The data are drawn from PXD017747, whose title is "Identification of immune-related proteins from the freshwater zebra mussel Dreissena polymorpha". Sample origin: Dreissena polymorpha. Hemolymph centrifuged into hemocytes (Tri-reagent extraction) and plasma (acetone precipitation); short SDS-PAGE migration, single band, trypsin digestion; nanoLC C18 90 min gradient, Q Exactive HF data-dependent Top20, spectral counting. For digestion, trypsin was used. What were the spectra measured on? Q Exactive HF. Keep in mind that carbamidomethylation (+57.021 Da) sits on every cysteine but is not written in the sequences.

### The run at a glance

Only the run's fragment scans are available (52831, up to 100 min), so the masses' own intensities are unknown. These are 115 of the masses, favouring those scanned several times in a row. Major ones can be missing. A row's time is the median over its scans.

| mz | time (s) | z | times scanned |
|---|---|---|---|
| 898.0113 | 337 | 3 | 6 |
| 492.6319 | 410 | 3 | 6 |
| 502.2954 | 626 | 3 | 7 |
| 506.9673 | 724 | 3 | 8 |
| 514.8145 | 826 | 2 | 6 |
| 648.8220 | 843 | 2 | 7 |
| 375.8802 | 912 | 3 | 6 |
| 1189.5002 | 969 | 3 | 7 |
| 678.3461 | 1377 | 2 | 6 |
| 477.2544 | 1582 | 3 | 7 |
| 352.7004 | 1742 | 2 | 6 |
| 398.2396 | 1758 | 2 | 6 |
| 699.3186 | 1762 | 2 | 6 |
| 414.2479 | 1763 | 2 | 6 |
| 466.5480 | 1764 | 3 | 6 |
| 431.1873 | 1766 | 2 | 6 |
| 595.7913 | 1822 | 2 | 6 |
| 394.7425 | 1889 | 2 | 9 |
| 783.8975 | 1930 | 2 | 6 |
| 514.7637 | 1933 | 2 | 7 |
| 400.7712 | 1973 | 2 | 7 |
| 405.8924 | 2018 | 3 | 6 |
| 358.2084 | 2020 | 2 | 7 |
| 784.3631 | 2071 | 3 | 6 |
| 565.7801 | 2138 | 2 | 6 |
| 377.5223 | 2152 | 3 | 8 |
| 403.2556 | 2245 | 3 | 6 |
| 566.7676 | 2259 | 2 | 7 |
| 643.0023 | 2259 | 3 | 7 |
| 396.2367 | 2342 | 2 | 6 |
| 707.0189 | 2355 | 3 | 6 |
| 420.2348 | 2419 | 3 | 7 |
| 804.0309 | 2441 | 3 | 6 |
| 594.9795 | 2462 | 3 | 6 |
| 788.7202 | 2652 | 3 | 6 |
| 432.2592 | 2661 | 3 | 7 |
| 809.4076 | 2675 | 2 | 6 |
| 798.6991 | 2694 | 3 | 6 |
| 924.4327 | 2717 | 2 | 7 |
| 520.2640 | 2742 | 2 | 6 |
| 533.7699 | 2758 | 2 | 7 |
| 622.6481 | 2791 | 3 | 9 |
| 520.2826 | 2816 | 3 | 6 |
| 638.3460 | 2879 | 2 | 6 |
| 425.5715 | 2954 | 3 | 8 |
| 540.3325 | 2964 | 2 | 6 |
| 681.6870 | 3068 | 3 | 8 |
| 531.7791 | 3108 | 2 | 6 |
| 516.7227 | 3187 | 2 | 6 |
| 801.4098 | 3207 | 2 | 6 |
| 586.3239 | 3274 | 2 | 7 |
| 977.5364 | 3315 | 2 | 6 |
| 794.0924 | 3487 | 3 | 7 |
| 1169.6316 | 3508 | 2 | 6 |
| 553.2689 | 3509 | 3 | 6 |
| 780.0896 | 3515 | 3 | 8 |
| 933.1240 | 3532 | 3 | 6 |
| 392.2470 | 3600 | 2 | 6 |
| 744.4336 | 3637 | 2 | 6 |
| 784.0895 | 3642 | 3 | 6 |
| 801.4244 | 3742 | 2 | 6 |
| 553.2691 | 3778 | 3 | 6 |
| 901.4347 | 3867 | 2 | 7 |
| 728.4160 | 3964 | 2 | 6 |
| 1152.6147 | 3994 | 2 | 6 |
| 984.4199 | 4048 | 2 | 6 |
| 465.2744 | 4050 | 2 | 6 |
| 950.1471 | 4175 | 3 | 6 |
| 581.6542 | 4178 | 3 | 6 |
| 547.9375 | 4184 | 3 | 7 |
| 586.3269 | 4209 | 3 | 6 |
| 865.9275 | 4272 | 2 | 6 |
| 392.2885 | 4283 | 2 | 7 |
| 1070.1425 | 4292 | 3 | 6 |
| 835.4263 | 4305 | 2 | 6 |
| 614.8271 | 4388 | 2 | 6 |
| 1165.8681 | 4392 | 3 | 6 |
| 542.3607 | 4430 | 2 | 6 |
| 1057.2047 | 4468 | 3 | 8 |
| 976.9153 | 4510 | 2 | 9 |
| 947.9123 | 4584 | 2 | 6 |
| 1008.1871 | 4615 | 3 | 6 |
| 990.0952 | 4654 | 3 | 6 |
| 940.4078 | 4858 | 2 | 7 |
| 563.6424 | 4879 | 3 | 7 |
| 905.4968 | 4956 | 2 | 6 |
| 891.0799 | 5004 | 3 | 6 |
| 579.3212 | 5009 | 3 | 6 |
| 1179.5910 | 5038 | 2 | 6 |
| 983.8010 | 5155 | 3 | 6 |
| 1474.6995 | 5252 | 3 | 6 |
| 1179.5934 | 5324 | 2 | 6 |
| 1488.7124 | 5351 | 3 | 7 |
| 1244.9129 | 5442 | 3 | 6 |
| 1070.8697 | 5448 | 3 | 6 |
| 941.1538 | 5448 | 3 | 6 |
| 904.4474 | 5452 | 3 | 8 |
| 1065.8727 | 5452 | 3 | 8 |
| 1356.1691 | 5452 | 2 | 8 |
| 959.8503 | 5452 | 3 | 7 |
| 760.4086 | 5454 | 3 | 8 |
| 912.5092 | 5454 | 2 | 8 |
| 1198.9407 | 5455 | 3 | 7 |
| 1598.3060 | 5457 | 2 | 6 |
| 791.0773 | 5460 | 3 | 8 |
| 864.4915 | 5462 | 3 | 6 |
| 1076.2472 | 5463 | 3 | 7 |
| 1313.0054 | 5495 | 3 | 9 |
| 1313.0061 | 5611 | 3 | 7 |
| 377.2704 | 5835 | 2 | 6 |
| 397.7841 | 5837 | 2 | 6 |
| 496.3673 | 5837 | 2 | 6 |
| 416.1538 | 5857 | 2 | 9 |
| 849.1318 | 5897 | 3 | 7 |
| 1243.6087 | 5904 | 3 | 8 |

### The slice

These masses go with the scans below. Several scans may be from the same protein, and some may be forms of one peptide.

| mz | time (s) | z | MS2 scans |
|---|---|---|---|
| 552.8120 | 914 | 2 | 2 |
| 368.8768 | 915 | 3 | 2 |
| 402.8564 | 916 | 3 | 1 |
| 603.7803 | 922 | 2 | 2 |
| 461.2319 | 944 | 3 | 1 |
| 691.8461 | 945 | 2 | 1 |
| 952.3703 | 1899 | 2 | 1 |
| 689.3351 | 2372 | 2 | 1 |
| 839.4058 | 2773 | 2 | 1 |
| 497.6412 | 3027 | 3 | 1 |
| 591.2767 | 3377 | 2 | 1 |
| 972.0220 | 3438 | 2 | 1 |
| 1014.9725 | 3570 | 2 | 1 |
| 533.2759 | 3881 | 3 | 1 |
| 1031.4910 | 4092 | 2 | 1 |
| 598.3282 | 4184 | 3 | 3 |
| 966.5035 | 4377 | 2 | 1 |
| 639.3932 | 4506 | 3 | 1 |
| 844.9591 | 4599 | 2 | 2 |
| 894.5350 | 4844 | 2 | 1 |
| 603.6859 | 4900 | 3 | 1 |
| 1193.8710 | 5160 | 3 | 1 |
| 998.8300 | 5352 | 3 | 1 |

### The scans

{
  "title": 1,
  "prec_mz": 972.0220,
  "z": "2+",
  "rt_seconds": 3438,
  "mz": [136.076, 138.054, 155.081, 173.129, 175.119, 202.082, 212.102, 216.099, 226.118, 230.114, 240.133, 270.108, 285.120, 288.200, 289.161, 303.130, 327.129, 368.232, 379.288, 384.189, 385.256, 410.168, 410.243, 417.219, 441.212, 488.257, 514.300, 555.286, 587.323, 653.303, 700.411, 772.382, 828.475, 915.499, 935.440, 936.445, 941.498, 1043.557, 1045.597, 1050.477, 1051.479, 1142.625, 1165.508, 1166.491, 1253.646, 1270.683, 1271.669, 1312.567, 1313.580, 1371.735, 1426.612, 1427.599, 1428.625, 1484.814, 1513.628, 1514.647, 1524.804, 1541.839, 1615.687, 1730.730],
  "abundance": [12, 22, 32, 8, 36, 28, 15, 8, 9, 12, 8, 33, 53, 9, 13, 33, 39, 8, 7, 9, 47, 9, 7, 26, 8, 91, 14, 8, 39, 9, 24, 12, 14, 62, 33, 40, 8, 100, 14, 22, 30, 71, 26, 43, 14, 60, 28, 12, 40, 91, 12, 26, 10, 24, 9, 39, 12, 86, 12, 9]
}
Fragment assignments: 175.12 y1; 202.08 b2; 216.10 int(NT); 230.11 int(TQ); 285.12 b3-H2O; 289.16 y2; 303.13 b3; 384.19 b4-H2O; 417.22 y3; 441.21 b5-H2O; 488.26 y4; 587.32 y5; 700.41 y6; 828.48 y7; 915.50 y8; 1043.56 y9; 1142.63 y10; 1253.65 y11-NH3; 1270.68 y11; 1371.74 y12; 1484.81 y13; 1524.80 y14-NH3; 1541.84 y14
Best hit: SNTVGLTQVQSQLVAQNR (99%)
Apparently also in the isolation window: GPGDTSNFDDYEEEPLR, charge 2, m/z 970.91; its peaks: 155.08 b2; 212.10 b3; 288.20 y2; 327.13 b4; 385.26 y3; 514.30 y4; 772.38 y6; 935.44 y7; 1050.48 y8; 1312.57 y10; 1426.61 y11

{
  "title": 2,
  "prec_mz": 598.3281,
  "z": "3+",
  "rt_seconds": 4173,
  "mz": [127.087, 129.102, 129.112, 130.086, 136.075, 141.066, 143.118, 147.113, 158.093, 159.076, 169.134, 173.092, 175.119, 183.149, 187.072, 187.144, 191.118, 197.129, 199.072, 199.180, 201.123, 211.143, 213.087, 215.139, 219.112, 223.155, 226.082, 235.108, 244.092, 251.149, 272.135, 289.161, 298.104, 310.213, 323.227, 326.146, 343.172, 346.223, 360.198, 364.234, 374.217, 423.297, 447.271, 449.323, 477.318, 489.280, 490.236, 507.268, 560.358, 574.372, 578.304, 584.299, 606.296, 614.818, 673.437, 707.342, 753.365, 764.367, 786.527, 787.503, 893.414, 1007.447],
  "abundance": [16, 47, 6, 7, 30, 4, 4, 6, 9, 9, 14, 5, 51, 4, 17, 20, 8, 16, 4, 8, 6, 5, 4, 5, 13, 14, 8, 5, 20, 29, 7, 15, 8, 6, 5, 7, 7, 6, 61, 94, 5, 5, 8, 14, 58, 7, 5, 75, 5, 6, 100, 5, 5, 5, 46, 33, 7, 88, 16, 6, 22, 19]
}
Fragment assignments: 129.11 imm R; 158.09 y1-NH3; 159.08 int(EG-CO); 169.13 int(PV-CO); 175.12 y1; 183.15 int(LP-CO); 187.07 int(EG); 191.12 int(AF-CO); 197.13 int(PV); 199.18 a2; 211.14 int(LP); 219.11 int(AF); 223.16 int(LH-CO); 226.08 int(NE-H2O); 244.09 int(NE); 251.15 int(LH); 272.14 y2-NH3; 289.16 y2; 310.21 int(LPV); 343.17 y3-NH3; 346.22 b3-H2O; 360.20 y3; 364.23 b3; 423.30 int(LPVL); 447.27 int(HLPV); 449.32 a4; 477.32 b4; 490.24 y4-NH3; 507.27 y4; 574.37 b5; 578.30 y5; 673.44 b6; 707.34 y6; 764.37 y7; 786.53 b7; 893.41 y8; 1007.45 y9
Best hit: LLHLPVLNEGEAFANR (99%)

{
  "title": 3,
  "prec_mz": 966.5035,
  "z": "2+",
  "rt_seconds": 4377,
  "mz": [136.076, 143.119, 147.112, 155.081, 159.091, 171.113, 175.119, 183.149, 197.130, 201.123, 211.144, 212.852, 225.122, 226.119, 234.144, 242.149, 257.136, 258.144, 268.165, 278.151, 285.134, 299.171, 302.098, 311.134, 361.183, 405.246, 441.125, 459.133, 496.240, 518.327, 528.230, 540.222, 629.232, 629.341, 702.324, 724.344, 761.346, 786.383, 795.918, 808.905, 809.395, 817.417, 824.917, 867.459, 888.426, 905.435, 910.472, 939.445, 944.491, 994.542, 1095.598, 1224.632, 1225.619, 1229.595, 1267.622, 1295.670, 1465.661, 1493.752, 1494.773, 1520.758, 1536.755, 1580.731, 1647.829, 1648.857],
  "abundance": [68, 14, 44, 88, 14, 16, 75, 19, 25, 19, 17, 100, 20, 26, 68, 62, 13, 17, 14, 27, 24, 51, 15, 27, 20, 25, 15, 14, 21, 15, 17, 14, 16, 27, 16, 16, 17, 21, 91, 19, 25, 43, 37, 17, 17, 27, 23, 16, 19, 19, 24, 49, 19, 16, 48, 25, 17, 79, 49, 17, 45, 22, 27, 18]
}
Fragment assignments: 147.11 y1; 225.12 b2-NH3; 234.14 y2; 242.15 b2; 299.17 b3; 405.25 y3; 496.24 int(PPTAE); 518.33 y4; 528.23 int(PTAEE); 808.91 y14-NH3 2+; 817.42 y14 2+; 905.44 b9-H2O; 910.47 y7; 1267.62 y10; 1536.76 y13
Best hit: LQGPPTAEEVNFMLK(+43.01)SK (90%)

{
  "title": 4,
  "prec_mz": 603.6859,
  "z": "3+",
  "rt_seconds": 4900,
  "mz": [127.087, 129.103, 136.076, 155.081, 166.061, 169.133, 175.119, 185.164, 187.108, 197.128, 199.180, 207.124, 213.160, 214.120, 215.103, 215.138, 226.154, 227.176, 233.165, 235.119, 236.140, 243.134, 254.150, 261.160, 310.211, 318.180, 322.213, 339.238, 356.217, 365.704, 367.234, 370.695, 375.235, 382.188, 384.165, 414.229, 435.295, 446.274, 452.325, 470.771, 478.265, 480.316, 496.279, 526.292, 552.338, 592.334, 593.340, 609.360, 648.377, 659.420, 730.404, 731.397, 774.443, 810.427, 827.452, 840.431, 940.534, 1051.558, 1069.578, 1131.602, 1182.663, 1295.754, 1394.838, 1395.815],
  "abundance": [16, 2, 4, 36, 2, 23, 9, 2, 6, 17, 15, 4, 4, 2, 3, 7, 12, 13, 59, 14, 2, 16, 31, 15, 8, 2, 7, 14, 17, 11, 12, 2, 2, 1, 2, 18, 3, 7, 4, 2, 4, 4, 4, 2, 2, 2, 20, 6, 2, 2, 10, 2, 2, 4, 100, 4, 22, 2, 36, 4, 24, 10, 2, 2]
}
Fragment assignments: 127.09 int(GP-CO); 155.08 int(GP); 169.13 int(PV-CO); 175.12 y1; 185.16 int(VL-CO); 197.13 int(PV); 199.18 int(LI-CO); 207.12 int(PH-CO); 213.16 int(VL); 215.14 int(IE-CO); 227.18 int(LI); 233.17 a2; 235.12 int(PH); 243.13 int(IE); 254.15 int(GPV); 261.16 b2; 310.21 int(PVL); 318.18 b3; 356.22 int(LIE); 365.70 y6 2+; 367.23 int(LGPV); 375.24 y3; 382.19 int(PHF); 414.23 y7 2+; 446.27 y4; 470.77 y8 2+; 526.29 y9-H2O 2+; 552.34 int(PVLIE); 593.34 y5; 648.38 y11 2+; 730.40 y6; 810.43 y7-NH3; 827.45 y7; 940.53 y8; 1051.56 y9-H2O; 1069.58 y9; 1182.66 y10; 1295.75 y11
Best hit: FLGPVLIEIPHFASLR (99%)

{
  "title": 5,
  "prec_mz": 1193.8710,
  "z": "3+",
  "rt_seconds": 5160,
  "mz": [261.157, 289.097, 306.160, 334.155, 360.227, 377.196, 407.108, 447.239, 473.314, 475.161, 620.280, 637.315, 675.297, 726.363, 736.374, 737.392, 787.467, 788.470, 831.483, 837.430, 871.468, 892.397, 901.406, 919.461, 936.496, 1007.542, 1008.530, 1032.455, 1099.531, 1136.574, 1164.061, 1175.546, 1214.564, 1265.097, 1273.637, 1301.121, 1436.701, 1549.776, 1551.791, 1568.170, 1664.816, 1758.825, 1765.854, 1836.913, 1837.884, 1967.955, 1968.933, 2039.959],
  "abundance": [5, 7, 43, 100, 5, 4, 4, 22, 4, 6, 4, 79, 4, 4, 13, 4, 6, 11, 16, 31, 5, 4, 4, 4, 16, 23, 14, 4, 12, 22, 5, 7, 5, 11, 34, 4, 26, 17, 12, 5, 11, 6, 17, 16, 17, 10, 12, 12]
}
Fragment assignments: 289.10 int(CQ); 306.16 a2; 334.16 b2; 377.20 y3; 407.11 int(MDC); 447.24 b3; 475.16 int(DCQA); 620.28 y5-NH3; 637.32 y5; 675.30 b5-H2O; 736.37 y6; 837.43 y7; 919.46 y8-NH3; 936.50 y8; 1007.54 y9; 1136.57 y10; 1273.64 y11; 1436.70 y12; 1549.78 y13; 1664.82 y14; 1765.85 y15; 1836.91 y16; 1967.96 y17
Best hit: FWLMDCQATTESAAMATDIYHEAVTVPYMAR (99%)

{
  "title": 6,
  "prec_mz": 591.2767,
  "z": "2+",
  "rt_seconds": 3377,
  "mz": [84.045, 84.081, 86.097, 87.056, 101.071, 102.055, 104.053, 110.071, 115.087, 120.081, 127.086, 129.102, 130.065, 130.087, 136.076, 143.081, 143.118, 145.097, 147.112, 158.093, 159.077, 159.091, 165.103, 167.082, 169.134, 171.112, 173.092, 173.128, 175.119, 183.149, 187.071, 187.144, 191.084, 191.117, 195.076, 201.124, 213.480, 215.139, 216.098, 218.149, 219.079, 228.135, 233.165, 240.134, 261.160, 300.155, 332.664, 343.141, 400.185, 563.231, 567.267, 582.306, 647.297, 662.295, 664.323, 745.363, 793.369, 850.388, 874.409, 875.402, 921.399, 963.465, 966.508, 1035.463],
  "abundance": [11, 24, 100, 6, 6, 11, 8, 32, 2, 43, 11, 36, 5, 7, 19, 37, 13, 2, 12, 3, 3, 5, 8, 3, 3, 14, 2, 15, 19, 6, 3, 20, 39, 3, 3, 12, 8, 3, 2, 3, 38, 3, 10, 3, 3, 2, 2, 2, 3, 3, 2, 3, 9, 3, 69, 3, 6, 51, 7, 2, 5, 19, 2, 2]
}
Fragment assignments: 84.05 imm E-H2O; 86.10 imm L/I; 87.06 imm N; 102.06 imm E; 104.05 imm M; 120.08 imm F; 143.12 int(IG-CO); 158.09 y1-NH3; 159.08 int(GE-CO); 171.11 int(IG); 175.12 y1; 187.07 int(GE); 191.08 a2; 219.08 b2; 300.16 int(IGE); 332.66 y5 2+; 343.14 int(PMN); 567.27 y4; 647.30 y5-NH3; 664.32 y5; 793.37 y6; 850.39 y7; 963.47 y8
Best hit: SMIGEPMNFR (99%)

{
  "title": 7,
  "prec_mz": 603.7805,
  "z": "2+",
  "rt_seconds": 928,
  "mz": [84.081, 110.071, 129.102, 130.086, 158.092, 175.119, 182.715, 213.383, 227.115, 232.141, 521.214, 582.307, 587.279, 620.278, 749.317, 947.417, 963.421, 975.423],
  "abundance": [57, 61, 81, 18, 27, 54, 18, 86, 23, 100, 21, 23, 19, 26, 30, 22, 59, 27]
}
Fragment assignments: 158.09 y1-NH3; 175.12 y1; 227.12 b2-NH3; 232.14 y2; 521.21 y4; 587.28 b5; 620.28 y5; 963.42 y8; 975.42 b8
Best hit: SRDVEVCEGR (99%)

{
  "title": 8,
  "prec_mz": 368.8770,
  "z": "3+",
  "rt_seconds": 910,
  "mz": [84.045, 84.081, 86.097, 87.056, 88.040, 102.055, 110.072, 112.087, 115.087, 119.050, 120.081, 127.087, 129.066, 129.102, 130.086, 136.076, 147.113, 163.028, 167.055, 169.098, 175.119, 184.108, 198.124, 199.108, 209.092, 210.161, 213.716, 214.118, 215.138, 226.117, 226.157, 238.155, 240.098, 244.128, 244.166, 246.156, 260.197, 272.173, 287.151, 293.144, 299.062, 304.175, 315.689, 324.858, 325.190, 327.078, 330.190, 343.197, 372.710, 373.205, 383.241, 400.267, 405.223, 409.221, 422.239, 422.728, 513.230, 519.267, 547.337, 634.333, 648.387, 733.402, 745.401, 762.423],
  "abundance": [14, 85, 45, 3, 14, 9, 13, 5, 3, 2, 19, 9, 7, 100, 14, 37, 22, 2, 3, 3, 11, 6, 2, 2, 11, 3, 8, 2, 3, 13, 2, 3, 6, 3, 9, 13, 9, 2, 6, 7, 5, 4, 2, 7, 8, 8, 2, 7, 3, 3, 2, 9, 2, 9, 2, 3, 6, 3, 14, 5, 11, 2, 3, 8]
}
Fragment assignments: 84.08 imm K-NH3; 87.06 imm N; 88.04 a1; 112.09 imm R-NH3; 120.08 imm F; 129.10 y1-H2O; 130.09 y1-NH3; 147.11 y1; 226.12 b2-H2O; 226.16 y2-H2O; 244.13 b2; 244.17 y2; 315.69 y5-H2O 2+; 325.19 b3-H2O; 343.20 b3; 372.71 y6-H2O 2+; 373.21 y6-NH3 2+; 383.24 y3-NH3; 400.27 y3; 405.22 int(TFR); 422.24 y7-H2O 2+; 519.27 int(NTFR); 547.34 y4; 648.39 y5; 745.40 y6-NH3; 762.42 y6
Best hit: DKVNTFRPK (99%)

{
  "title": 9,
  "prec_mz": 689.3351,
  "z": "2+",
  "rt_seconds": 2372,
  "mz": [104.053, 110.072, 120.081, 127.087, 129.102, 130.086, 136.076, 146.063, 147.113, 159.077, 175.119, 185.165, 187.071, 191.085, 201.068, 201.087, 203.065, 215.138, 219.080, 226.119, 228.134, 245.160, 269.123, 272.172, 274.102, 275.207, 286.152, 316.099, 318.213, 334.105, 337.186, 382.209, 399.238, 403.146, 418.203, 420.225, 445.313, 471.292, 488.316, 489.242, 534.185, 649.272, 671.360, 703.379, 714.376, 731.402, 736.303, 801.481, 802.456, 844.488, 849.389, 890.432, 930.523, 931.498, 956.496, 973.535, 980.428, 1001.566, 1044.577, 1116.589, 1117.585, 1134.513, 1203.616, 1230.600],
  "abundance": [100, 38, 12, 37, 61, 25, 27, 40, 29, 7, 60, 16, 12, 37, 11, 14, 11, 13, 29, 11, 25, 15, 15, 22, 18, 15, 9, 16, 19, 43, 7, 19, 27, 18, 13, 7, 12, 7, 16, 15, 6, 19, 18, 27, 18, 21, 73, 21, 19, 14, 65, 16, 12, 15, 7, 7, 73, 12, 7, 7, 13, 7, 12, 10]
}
Fragment assignments: 104.05 imm M; 175.12 y1; 703.38 y6; 802.46 y7; 931.50 y8
Best hit: LADM(+15.99)EVQIESAR (65%)

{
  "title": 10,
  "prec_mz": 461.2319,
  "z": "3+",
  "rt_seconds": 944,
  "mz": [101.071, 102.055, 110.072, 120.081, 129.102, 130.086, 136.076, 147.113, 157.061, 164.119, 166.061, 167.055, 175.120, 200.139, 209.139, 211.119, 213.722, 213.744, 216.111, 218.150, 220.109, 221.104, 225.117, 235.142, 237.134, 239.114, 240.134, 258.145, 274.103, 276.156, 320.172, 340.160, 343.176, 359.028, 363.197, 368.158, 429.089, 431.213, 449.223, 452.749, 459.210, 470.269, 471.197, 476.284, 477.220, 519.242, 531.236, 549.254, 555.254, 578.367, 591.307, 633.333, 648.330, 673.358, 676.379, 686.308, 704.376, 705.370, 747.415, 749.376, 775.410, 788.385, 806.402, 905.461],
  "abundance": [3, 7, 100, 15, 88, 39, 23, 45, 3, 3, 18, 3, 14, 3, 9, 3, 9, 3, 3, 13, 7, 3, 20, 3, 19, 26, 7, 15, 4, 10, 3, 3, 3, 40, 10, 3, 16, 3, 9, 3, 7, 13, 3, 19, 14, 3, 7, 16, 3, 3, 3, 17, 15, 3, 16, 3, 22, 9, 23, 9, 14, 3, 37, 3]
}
Fragment assignments: 110.07 imm H; 175.12 y1; 211.12 a2; 221.10 b2-H2O; 239.11 b2; 240.13 int(VGT-H2O); 258.15 int(VGT); 274.10 int(TGD); 340.16 b3; 363.20 y3; 449.22 a4; 459.21 b4-H2O; 476.28 y4; 477.22 b4; 591.31 y5; 648.33 y6; 749.38 y7; 788.39 y8-H2O; 806.40 y8; 905.46 y9
Best hit: HTTHVGTGDITSR (99%)

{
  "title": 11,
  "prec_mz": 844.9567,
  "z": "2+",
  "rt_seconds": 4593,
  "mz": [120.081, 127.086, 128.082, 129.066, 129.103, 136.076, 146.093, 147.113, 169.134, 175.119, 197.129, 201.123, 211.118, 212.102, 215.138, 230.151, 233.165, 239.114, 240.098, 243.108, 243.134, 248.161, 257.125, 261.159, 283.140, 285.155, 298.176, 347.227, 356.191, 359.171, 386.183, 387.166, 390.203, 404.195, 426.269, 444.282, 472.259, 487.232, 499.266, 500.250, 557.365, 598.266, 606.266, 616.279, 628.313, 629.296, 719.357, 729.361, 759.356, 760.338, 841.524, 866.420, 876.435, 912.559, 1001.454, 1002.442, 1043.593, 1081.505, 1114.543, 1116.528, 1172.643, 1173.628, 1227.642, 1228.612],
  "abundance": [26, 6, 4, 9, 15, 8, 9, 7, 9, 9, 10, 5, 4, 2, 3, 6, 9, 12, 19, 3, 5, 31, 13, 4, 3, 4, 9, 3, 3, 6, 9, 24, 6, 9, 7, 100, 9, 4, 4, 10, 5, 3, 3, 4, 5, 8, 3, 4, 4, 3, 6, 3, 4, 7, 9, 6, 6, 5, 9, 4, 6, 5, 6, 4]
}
Fragment assignments: 120.08 imm F; 129.07 int(AG); 129.10 y1-H2O; 147.11 y1; 169.13 int(PV-CO); 197.13 int(PV); 201.12 int(VT); 215.14 int(IE-CO); 230.15 y2-H2O; 233.17 int(FI-CO); 239.11 b2-H2O; 240.10 b2-NH3; 243.11 int(AGN); 243.13 int(IE); 248.16 y2; 257.13 b2; 261.16 int(FI); 285.16 int(GNL); 298.18 int(PVT); 347.23 y3; 356.19 int(AGNL); 386.18 b3-H2O; 387.17 b3-NH3; 390.20 int(FIE); 404.20 b3; 426.27 y4-H2O; 444.28 y4; 499.27 b4-H2O; 500.25 b4-NH3; 557.37 y5; 628.31 b5-H2O; 629.30 b5-NH3; 759.36 b6-H2O; 760.34 b6-NH3; 841.52 y8; 912.56 y9; 1001.45 b9-H2O; 1002.44 b9-NH3; 1043.59 y10; 1114.54 b10-H2O; 1172.64 y11; 1227.64 b11-H2O; 1228.61 b11-NH3
Best hit: QQFIEMAGNLIPVTK (99%)

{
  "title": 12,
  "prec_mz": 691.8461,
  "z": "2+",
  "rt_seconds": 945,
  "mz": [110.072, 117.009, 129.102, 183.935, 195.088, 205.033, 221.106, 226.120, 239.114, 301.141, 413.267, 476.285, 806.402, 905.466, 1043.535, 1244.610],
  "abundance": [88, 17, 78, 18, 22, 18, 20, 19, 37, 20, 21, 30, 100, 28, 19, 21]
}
Fragment assignments: 110.07 imm H; 221.11 b2-H2O; 239.11 b2; 476.29 y4; 806.40 y8; 905.47 y9; 1244.61 y12
Best hit: HTTHVGTGDITSR picked at isotope +1 (90%)

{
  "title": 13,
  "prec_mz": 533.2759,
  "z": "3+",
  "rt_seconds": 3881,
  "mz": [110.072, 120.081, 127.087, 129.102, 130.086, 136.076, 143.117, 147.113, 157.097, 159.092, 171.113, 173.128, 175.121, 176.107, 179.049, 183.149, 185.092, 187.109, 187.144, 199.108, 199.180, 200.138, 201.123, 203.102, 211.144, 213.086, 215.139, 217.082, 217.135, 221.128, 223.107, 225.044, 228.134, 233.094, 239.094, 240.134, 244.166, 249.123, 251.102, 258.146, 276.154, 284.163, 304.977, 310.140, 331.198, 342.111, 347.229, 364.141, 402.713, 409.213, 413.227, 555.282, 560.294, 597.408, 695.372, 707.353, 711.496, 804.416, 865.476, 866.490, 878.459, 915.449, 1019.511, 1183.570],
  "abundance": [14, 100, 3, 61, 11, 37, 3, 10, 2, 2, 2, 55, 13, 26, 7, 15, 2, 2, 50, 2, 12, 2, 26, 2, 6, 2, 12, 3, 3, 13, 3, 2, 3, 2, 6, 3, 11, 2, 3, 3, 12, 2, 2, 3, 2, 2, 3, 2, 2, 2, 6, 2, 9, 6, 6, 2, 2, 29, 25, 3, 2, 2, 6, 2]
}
Fragment assignments: 110.07 imm H; 120.08 imm F; 136.08 imm Y; 173.13 int(LS-CO); 175.12 y1; 187.14 a2; 201.12 int(LS); 215.14 b2; 221.13 int(FT-CO); 223.11 int(YS-CO); 233.09 int(YS-H2O); 249.12 int(FT); 251.10 int(YS); 284.16 b3-H2O; 402.71 y6 2+; 413.23 y3; 560.29 y4; 707.35 y5; 804.42 y6; 915.45 y7-NH3; 1019.51 y8
Best hit: TLSLYSQPFFTHR picked at isotope +1 (99%)

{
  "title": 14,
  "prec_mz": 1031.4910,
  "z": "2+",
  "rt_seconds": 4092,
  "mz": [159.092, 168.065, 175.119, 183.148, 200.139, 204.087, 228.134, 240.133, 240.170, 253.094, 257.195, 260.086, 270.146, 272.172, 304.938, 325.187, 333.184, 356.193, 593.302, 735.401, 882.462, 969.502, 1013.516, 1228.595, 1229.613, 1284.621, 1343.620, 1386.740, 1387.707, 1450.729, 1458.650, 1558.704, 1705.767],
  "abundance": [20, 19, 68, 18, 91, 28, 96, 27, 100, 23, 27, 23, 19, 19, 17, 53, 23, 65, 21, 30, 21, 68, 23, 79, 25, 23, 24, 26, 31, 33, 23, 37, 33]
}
Fragment assignments: 175.12 y1; 200.14 a2; 228.13 b2; 333.18 y3; 356.19 b3; 735.40 y7; 882.46 y8; 969.50 y9; 1228.60 y11; 1343.62 y12; 1558.70 y14; 1705.77 y15
Best hit: NLQFTNDCVSFTTTVSAR picked at isotope +1 (99%)

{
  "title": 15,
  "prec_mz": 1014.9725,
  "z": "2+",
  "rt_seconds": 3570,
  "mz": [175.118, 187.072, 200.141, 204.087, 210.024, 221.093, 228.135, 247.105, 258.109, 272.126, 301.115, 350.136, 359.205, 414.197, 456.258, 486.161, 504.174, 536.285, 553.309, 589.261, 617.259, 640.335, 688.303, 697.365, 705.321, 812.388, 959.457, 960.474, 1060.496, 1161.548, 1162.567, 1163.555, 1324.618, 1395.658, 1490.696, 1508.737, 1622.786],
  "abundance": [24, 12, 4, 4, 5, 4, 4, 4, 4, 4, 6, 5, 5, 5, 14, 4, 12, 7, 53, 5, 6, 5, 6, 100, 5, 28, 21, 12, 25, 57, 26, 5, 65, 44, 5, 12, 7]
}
Fragment assignments: 175.12 y1; 187.07 int(GE); 200.14 int(NL-CO); 221.09 b2; 228.14 int(NL); 301.12 int(GEN); 350.14 int(YGE); 359.21 y3; 414.20 int(GENL); 456.26 y4; 504.17 b5-NH3; 536.29 y5-NH3; 553.31 y5; 617.26 b6-NH3; 640.34 y6; 688.30 b7-NH3; 697.37 y7; 705.32 b7; 812.39 y8; 959.46 y9; 1060.50 y10; 1161.55 y11; 1324.62 y12; 1395.66 y13; 1508.74 y14; 1622.79 y15
Best hit: GYGENLAYTTFN(+0.98)GSPPPSR (99%)

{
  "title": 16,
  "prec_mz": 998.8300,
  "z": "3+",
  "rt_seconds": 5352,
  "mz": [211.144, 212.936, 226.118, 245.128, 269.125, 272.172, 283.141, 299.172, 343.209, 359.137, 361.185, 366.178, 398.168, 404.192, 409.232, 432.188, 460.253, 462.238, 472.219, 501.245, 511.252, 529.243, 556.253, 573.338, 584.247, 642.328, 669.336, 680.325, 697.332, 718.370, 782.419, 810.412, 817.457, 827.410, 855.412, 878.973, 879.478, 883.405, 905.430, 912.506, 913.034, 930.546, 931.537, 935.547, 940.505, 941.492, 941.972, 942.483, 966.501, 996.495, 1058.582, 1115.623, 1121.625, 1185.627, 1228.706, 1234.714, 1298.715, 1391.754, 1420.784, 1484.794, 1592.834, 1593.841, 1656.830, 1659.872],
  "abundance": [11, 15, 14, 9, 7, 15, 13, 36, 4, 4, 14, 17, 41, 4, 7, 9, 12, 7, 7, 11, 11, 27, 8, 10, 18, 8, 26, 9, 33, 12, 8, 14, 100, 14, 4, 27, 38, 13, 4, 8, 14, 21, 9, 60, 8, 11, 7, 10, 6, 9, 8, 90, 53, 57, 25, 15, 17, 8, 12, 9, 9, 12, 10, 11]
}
Fragment assignments: 269.13 int(PGN); 299.17 b3; 361.19 y3; 366.18 int(PPGN); 409.23 y7 2+; 432.19 int(PGNY); 460.25 y4; 462.24 b4; 529.24 int(PPGNY); 573.34 y5; 642.33 int(PPGNYI); 817.46 y7; 878.97 y16 2+; 879.48 y16 2+ isotope; 930.55 y8; 1058.58 y9; 1115.62 y10; 1228.71 y11; 1391.75 y12; 1659.87 y15
Best hit: NALYFACFYSPPGNYIGQLPFIVGER picked at isotope +1 (98%)

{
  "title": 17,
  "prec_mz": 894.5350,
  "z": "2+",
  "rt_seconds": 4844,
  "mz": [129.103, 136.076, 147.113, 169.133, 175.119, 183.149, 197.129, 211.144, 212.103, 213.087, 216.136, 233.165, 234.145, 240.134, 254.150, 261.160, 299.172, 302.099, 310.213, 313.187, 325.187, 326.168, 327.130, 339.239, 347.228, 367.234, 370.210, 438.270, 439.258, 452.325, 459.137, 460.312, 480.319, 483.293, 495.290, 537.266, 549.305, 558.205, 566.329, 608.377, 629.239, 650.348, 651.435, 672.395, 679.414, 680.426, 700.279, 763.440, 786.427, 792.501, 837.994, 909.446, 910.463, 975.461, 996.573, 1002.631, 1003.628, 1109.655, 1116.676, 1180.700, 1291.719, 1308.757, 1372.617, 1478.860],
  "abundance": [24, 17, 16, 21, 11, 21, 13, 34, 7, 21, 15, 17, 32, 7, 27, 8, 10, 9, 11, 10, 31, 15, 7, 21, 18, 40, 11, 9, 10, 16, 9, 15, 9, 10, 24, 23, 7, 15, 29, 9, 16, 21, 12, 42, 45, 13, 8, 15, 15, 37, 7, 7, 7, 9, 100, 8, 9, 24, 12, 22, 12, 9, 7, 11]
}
Fragment assignments: 129.10 y1-H2O; 147.11 y1; 169.13 int(PV-CO); 183.15 a2; 197.13 int(PV); 211.14 b2; 212.10 int(NP); 213.09 int(PD); 216.14 y2-H2O; 234.15 y2; 254.15 int(PVG); 299.17 int(GLQ); 310.21 b3; 313.19 int(LQA); 325.19 int(PIN); 327.13 int(NPD); 339.24 a4; 347.23 y3; 367.23 b4; 370.21 int(GLQA); 438.27 int(LPIN); 439.26 int(PDII); 452.33 a5; 460.31 y4; 480.32 b5; 495.29 int(PVGLQ); 537.27 int(PINPD); 566.33 int(PVGLQA); 608.38 b6; 650.35 int(PINPDI); 672.40 y6; 679.41 b7; 792.50 b8; 837.99 y16 2+; 996.57 y9; 1002.63 b10; 1003.63 b10 isotope; 1109.66 y10; 1116.68 b11; 1180.70 y11; 1291.72 y12-NH3; 1308.76 y12; 1478.86 y14
Best hit: IPVGLQALPINPDIISK (99%)

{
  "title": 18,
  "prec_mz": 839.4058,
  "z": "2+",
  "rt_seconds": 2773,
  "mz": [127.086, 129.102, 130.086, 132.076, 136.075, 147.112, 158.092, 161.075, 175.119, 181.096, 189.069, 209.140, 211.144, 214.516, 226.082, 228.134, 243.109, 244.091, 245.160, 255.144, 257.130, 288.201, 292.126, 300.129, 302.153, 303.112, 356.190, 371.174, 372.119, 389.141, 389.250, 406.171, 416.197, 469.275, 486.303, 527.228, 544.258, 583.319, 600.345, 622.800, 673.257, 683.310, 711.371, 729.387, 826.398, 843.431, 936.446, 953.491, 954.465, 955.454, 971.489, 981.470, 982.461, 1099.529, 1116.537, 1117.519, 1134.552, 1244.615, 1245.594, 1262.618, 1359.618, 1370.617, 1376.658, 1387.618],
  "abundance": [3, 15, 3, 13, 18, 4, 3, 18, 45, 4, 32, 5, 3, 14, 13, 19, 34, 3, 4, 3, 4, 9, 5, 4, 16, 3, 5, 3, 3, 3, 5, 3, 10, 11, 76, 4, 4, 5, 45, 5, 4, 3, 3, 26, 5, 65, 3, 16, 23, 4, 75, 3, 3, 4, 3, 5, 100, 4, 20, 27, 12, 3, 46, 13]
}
Fragment assignments: 136.08 imm Y; 158.09 y1-NH3; 161.08 a2; 175.12 y1; 189.07 b2; 226.08 int(NE-H2O); 228.13 int(IN); 243.11 int(NQ); 244.09 int(NE); 288.20 y2; 292.13 int(QY); 302.15 b3; 356.19 int(INQ); 389.25 y3; 406.17 int(NQY); 416.20 b4; 469.28 y4-NH3; 486.30 y4; 527.23 b5-NH3; 544.26 b5; 583.32 y5-NH3; 600.35 y5; 622.80 y10-H2O 2+; 711.37 y6-H2O; 729.39 y6; 826.40 y7-NH3; 843.43 y7; 954.47 y8-NH3; 971.49 y8; 1116.54 y9-H2O; 1117.52 y9-NH3; 1134.55 y9; 1245.59 y10-NH3; 1262.62 y10; 1359.62 y11-NH3; 1376.66 y11
Best hit: GMINQYQNENPTLR (99%)

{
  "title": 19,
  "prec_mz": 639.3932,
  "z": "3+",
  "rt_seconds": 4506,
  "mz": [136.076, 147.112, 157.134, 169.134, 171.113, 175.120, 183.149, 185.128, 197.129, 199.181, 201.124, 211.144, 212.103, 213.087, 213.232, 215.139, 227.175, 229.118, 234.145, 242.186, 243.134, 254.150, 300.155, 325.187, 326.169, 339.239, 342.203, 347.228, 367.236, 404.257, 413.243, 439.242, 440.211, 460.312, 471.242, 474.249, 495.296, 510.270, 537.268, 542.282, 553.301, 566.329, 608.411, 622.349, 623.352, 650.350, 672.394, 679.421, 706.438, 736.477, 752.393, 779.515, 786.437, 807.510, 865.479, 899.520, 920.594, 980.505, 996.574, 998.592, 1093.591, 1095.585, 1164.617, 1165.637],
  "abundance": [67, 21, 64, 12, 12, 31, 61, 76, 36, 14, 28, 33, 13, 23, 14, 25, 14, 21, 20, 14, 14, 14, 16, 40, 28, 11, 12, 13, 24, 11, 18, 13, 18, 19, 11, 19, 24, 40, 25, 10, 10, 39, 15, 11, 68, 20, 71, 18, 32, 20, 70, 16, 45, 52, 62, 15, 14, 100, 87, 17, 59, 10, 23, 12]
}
Relative to scan 17, this peptide measures about 128.10 Da heavier. Recurring here: that scan's y1, y2, y3, y4, y6 and y9. Shifted by that mass: scan 17's b2 to 339.24 (b3 here), b5 to 608.41 (b6 here), b6 to 736.48 (b7 here), b7 to 807.51 (b8 here), b8 to 920.59 (b9 here).
Fragment assignments: 147.11 y1; 211.14 b4-NH3 2+; 234.15 y2; 242.19 b2; 254.15 int(PVG); 325.19 int(PIN); 326.17 int(PDI); 339.24 b3; 342.20 int(DII); 347.23 y3; 367.24 int(IPVG); 404.26 b8 2+; 440.21 int(INPD); 460.31 y4; 495.30 int(PVGLQ); 537.27 int(PINPD); 566.33 int(PVGLQA); 608.41 b6; 650.35 int(PINPDI); 672.39 y6; 736.48 b7; 779.52 a8; 786.44 y7; 807.51 b8; 899.52 y8; 920.59 b9; 996.57 y9
Best hit: KIPVGLQALPINPDIISK (99%)

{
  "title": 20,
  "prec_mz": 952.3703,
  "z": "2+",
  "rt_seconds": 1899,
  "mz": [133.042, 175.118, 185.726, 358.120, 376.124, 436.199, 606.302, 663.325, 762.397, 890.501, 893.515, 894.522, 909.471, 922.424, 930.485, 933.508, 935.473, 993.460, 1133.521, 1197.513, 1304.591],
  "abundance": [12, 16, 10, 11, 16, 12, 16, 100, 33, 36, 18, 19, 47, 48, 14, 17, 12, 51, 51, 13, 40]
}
Fragment assignments: 133.04 a1; 175.12 y1; 358.12 b3-H2O; 376.12 b3; 436.20 y3; 606.30 y5; 663.33 y6; 762.40 y7; 922.42 y8; 993.46 y9; 1133.52 y11-CH4SO; 1197.51 y11; 1304.59 y13-CH4SO
Best hit: CSQCGNGM(+15.99)ACVGGLCTR (99%)

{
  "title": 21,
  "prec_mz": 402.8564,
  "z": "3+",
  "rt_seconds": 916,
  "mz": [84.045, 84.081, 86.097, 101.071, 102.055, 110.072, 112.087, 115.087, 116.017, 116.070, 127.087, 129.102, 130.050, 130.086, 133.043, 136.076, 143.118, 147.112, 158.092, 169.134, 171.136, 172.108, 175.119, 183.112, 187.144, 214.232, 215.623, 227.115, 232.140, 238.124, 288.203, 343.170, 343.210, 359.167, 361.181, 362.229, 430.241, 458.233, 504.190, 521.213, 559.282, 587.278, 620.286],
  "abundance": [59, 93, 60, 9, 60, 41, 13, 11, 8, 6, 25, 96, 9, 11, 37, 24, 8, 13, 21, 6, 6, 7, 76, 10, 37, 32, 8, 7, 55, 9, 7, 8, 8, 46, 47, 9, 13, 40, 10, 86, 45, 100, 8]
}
The same neutral mass as scan 7, in a different charge state and at about the same time. Recurring here: scan 7's b5, y1, y2, y4 and y5.
Fragment assignments: 84.05 imm E-H2O; 102.06 imm E; 112.09 imm R-NH3; 133.04 imm C(cam); 158.09 y1-NH3; 175.12 y1; 227.12 b2-NH3; 232.14 y2; 343.17 y3-H2O; 359.17 b3; 361.18 y3; 430.24 a4; 458.23 b4; 504.19 y4-NH3; 521.21 y4; 559.28 a5; 587.28 b5; 620.29 y5
Best hit: SRDVEVCEGR (99%)

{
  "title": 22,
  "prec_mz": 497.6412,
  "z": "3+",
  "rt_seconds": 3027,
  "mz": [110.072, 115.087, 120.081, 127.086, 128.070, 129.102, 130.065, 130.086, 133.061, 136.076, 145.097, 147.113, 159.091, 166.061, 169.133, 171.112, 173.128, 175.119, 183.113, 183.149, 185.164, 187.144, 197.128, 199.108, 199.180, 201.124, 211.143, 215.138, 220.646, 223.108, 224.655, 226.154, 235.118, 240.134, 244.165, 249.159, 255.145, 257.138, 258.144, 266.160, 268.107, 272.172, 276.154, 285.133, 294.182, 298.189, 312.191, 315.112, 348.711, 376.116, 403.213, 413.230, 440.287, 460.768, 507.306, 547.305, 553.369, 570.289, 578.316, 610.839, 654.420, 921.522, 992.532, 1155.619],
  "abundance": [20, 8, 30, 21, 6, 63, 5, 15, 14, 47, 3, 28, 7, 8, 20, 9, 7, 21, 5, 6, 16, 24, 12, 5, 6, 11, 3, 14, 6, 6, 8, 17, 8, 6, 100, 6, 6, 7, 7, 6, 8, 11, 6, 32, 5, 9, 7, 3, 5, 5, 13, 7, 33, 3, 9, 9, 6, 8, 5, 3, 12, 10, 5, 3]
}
Fragment assignments: 110.07 imm H; 120.08 imm F; 129.10 y1-H2O; 130.09 y1-NH3; 147.11 y1; 220.65 y4 2+; 226.15 y2-H2O; 244.17 y2; 257.14 a2; 285.13 b2; 294.18 int(PVP); 312.19 b5 2+; 413.23 b3; 440.29 y4; 460.77 b8-H2O 2+; 553.37 y5; 654.42 y6; 921.52 b8-NH3
Best hit: FHKPITLTIPVPK (99%)

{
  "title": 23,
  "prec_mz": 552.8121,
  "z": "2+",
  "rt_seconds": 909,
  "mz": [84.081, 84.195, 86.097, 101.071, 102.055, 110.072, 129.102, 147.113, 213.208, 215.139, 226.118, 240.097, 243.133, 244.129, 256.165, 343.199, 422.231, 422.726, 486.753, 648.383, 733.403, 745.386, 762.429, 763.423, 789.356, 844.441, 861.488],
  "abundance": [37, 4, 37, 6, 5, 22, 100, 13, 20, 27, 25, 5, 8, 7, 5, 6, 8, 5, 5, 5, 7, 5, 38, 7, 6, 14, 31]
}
Same neutral mass as scan 8, in a different charge state and at about the same time. The peaks in common include that scan's b2, b3, y1, y5 and y6.
Fragment assignments: 84.08 imm K-NH3; 129.10 y1-H2O; 147.11 y1; 226.12 b2-H2O; 244.13 b2; 343.20 b3; 422.23 b7-H2O 2+; 422.73 b7-NH3 2+; 648.38 y5; 745.39 y6-NH3; 762.43 y6; 844.44 b7-NH3; 861.49 y7
Best hit: DKVNTFRPK (98%)

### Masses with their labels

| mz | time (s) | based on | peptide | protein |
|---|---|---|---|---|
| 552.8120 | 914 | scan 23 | DKVNTFRPK | MOB kinase activator 3B (A0A9D4MJI6) |
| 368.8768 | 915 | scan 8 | DKVNTFRPK | MOB kinase activator 3B (A0A9D4MJI6) |
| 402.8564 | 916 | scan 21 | SRDVEVCEGR | Ankyrin (A0A9D4RI74) |
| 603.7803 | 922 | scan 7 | SRDVEVCEGR | Ankyrin (A0A9D4RI74) |
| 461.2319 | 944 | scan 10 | HTTHVGTGDITSR | CRIB domain-containing protein (A0A9D4JEJ4) |
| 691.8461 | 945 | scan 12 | HTTHVGTGDITSR picked at isotope +1 | CRIB domain-containing protein (A0A9D4JEJ4) |
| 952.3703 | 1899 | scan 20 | CSQCGNGM(+15.99)ACVGGLCTR | SCP domain-containing protein (A0A9D4DN97) |
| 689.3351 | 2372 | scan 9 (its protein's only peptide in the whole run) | LADM(+15.99)EVQIESAR (uncertain) | Short-chain specific acyl-CoA dehydrogenase, mitochondrial (A0A9D4M6N7), if the peptide is right (rests on one peptide) |
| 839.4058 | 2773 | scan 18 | GMINQYQNENPTLR | Ankyrin (A0A9D4RI74) |
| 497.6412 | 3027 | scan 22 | FHKPITLTIPVPK | Ankyrin (A0A9D4RI74) |
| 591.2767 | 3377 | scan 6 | SMIGEPMNFR | CRIB domain-containing protein (A0A9D4JEJ4) |
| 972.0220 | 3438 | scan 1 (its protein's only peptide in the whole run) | SNTVGLTQVQSQLVAQNR | TNF receptor-associated factor (A0A9D4GAG5) (rests on one peptide) |
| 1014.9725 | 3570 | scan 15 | GYGENLAYTTFN(+0.98)GSPPPSR | SCP domain-containing protein (A0A9D4DN97) |
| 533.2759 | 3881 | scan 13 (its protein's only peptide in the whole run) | TLSLYSQPFFTHR picked at isotope +1 | TNF receptor-associated factor (A0A9D4GAG5) (rests on one peptide) |
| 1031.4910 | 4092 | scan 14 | NLQFTNDCVSFTTTVSAR picked at isotope +1 | Ankyrin (A0A9D4RI74) |
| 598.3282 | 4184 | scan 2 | LLHLPVLNEGEAFANR | Ankyrin (A0A9D4RI74) |
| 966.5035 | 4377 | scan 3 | LQGPPTAEEVNFMLK(+43.01)SK | Glycerol-3-phosphate dehydrogenase [NAD(+)] (A0A9D4BQ97) |
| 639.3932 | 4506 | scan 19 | KIPVGLQALPINPDIISK | Ankyrin (A0A9D4RI74) |
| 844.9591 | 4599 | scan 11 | QQFIEMAGNLIPVTK | Ankyrin (A0A9D4RI74) |
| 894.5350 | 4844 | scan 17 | IPVGLQALPINPDIISK | Ankyrin (A0A9D4RI74) |
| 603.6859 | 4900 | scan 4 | FLGPVLIEIPHFASLR | Ankyrin (A0A9D4RI74) |
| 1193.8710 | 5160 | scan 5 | FWLMDCQATTESAAMATDIYHEAVTVPYMAR | Ankyrin (A0A9D4RI74) |
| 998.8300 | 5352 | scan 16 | NALYFACFYSPPGNYIGQLPFIVGER picked at isotope +1 | SCP domain-containing protein (A0A9D4DN97) |

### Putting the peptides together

- Scans 1 and 13: 2 peptides of TNF receptor-associated factor (DPMN_141674, A0A9D4GAG5). These scans cover residues 324-341 and 421-433 of its 549 residues.
- Scans 2, 4, 5, 7, 11, 14, 17, 18, 19, 21 and 22: 10 peptides of Ankyrin (DPMN_032705, A0A9D4RI74). These scans cover residues 54-69, 80-95, 207-224, 245-257, 262-275, 297-345 and 386-410 of its 1336 residues.
- Scans 6, 10 and 12: 2 peptides of CRIB domain-containing protein (DPMN_138328, A0A9D4JEJ4). These scans cover residues 27-49 of its 90 residues.
- Scans 15, 16 and 20: 3 peptides of SCP domain-containing protein (DPMN_187403, A0A9D4DN97). These scans cover residues 78-96 and 153-195 of its 200 residues.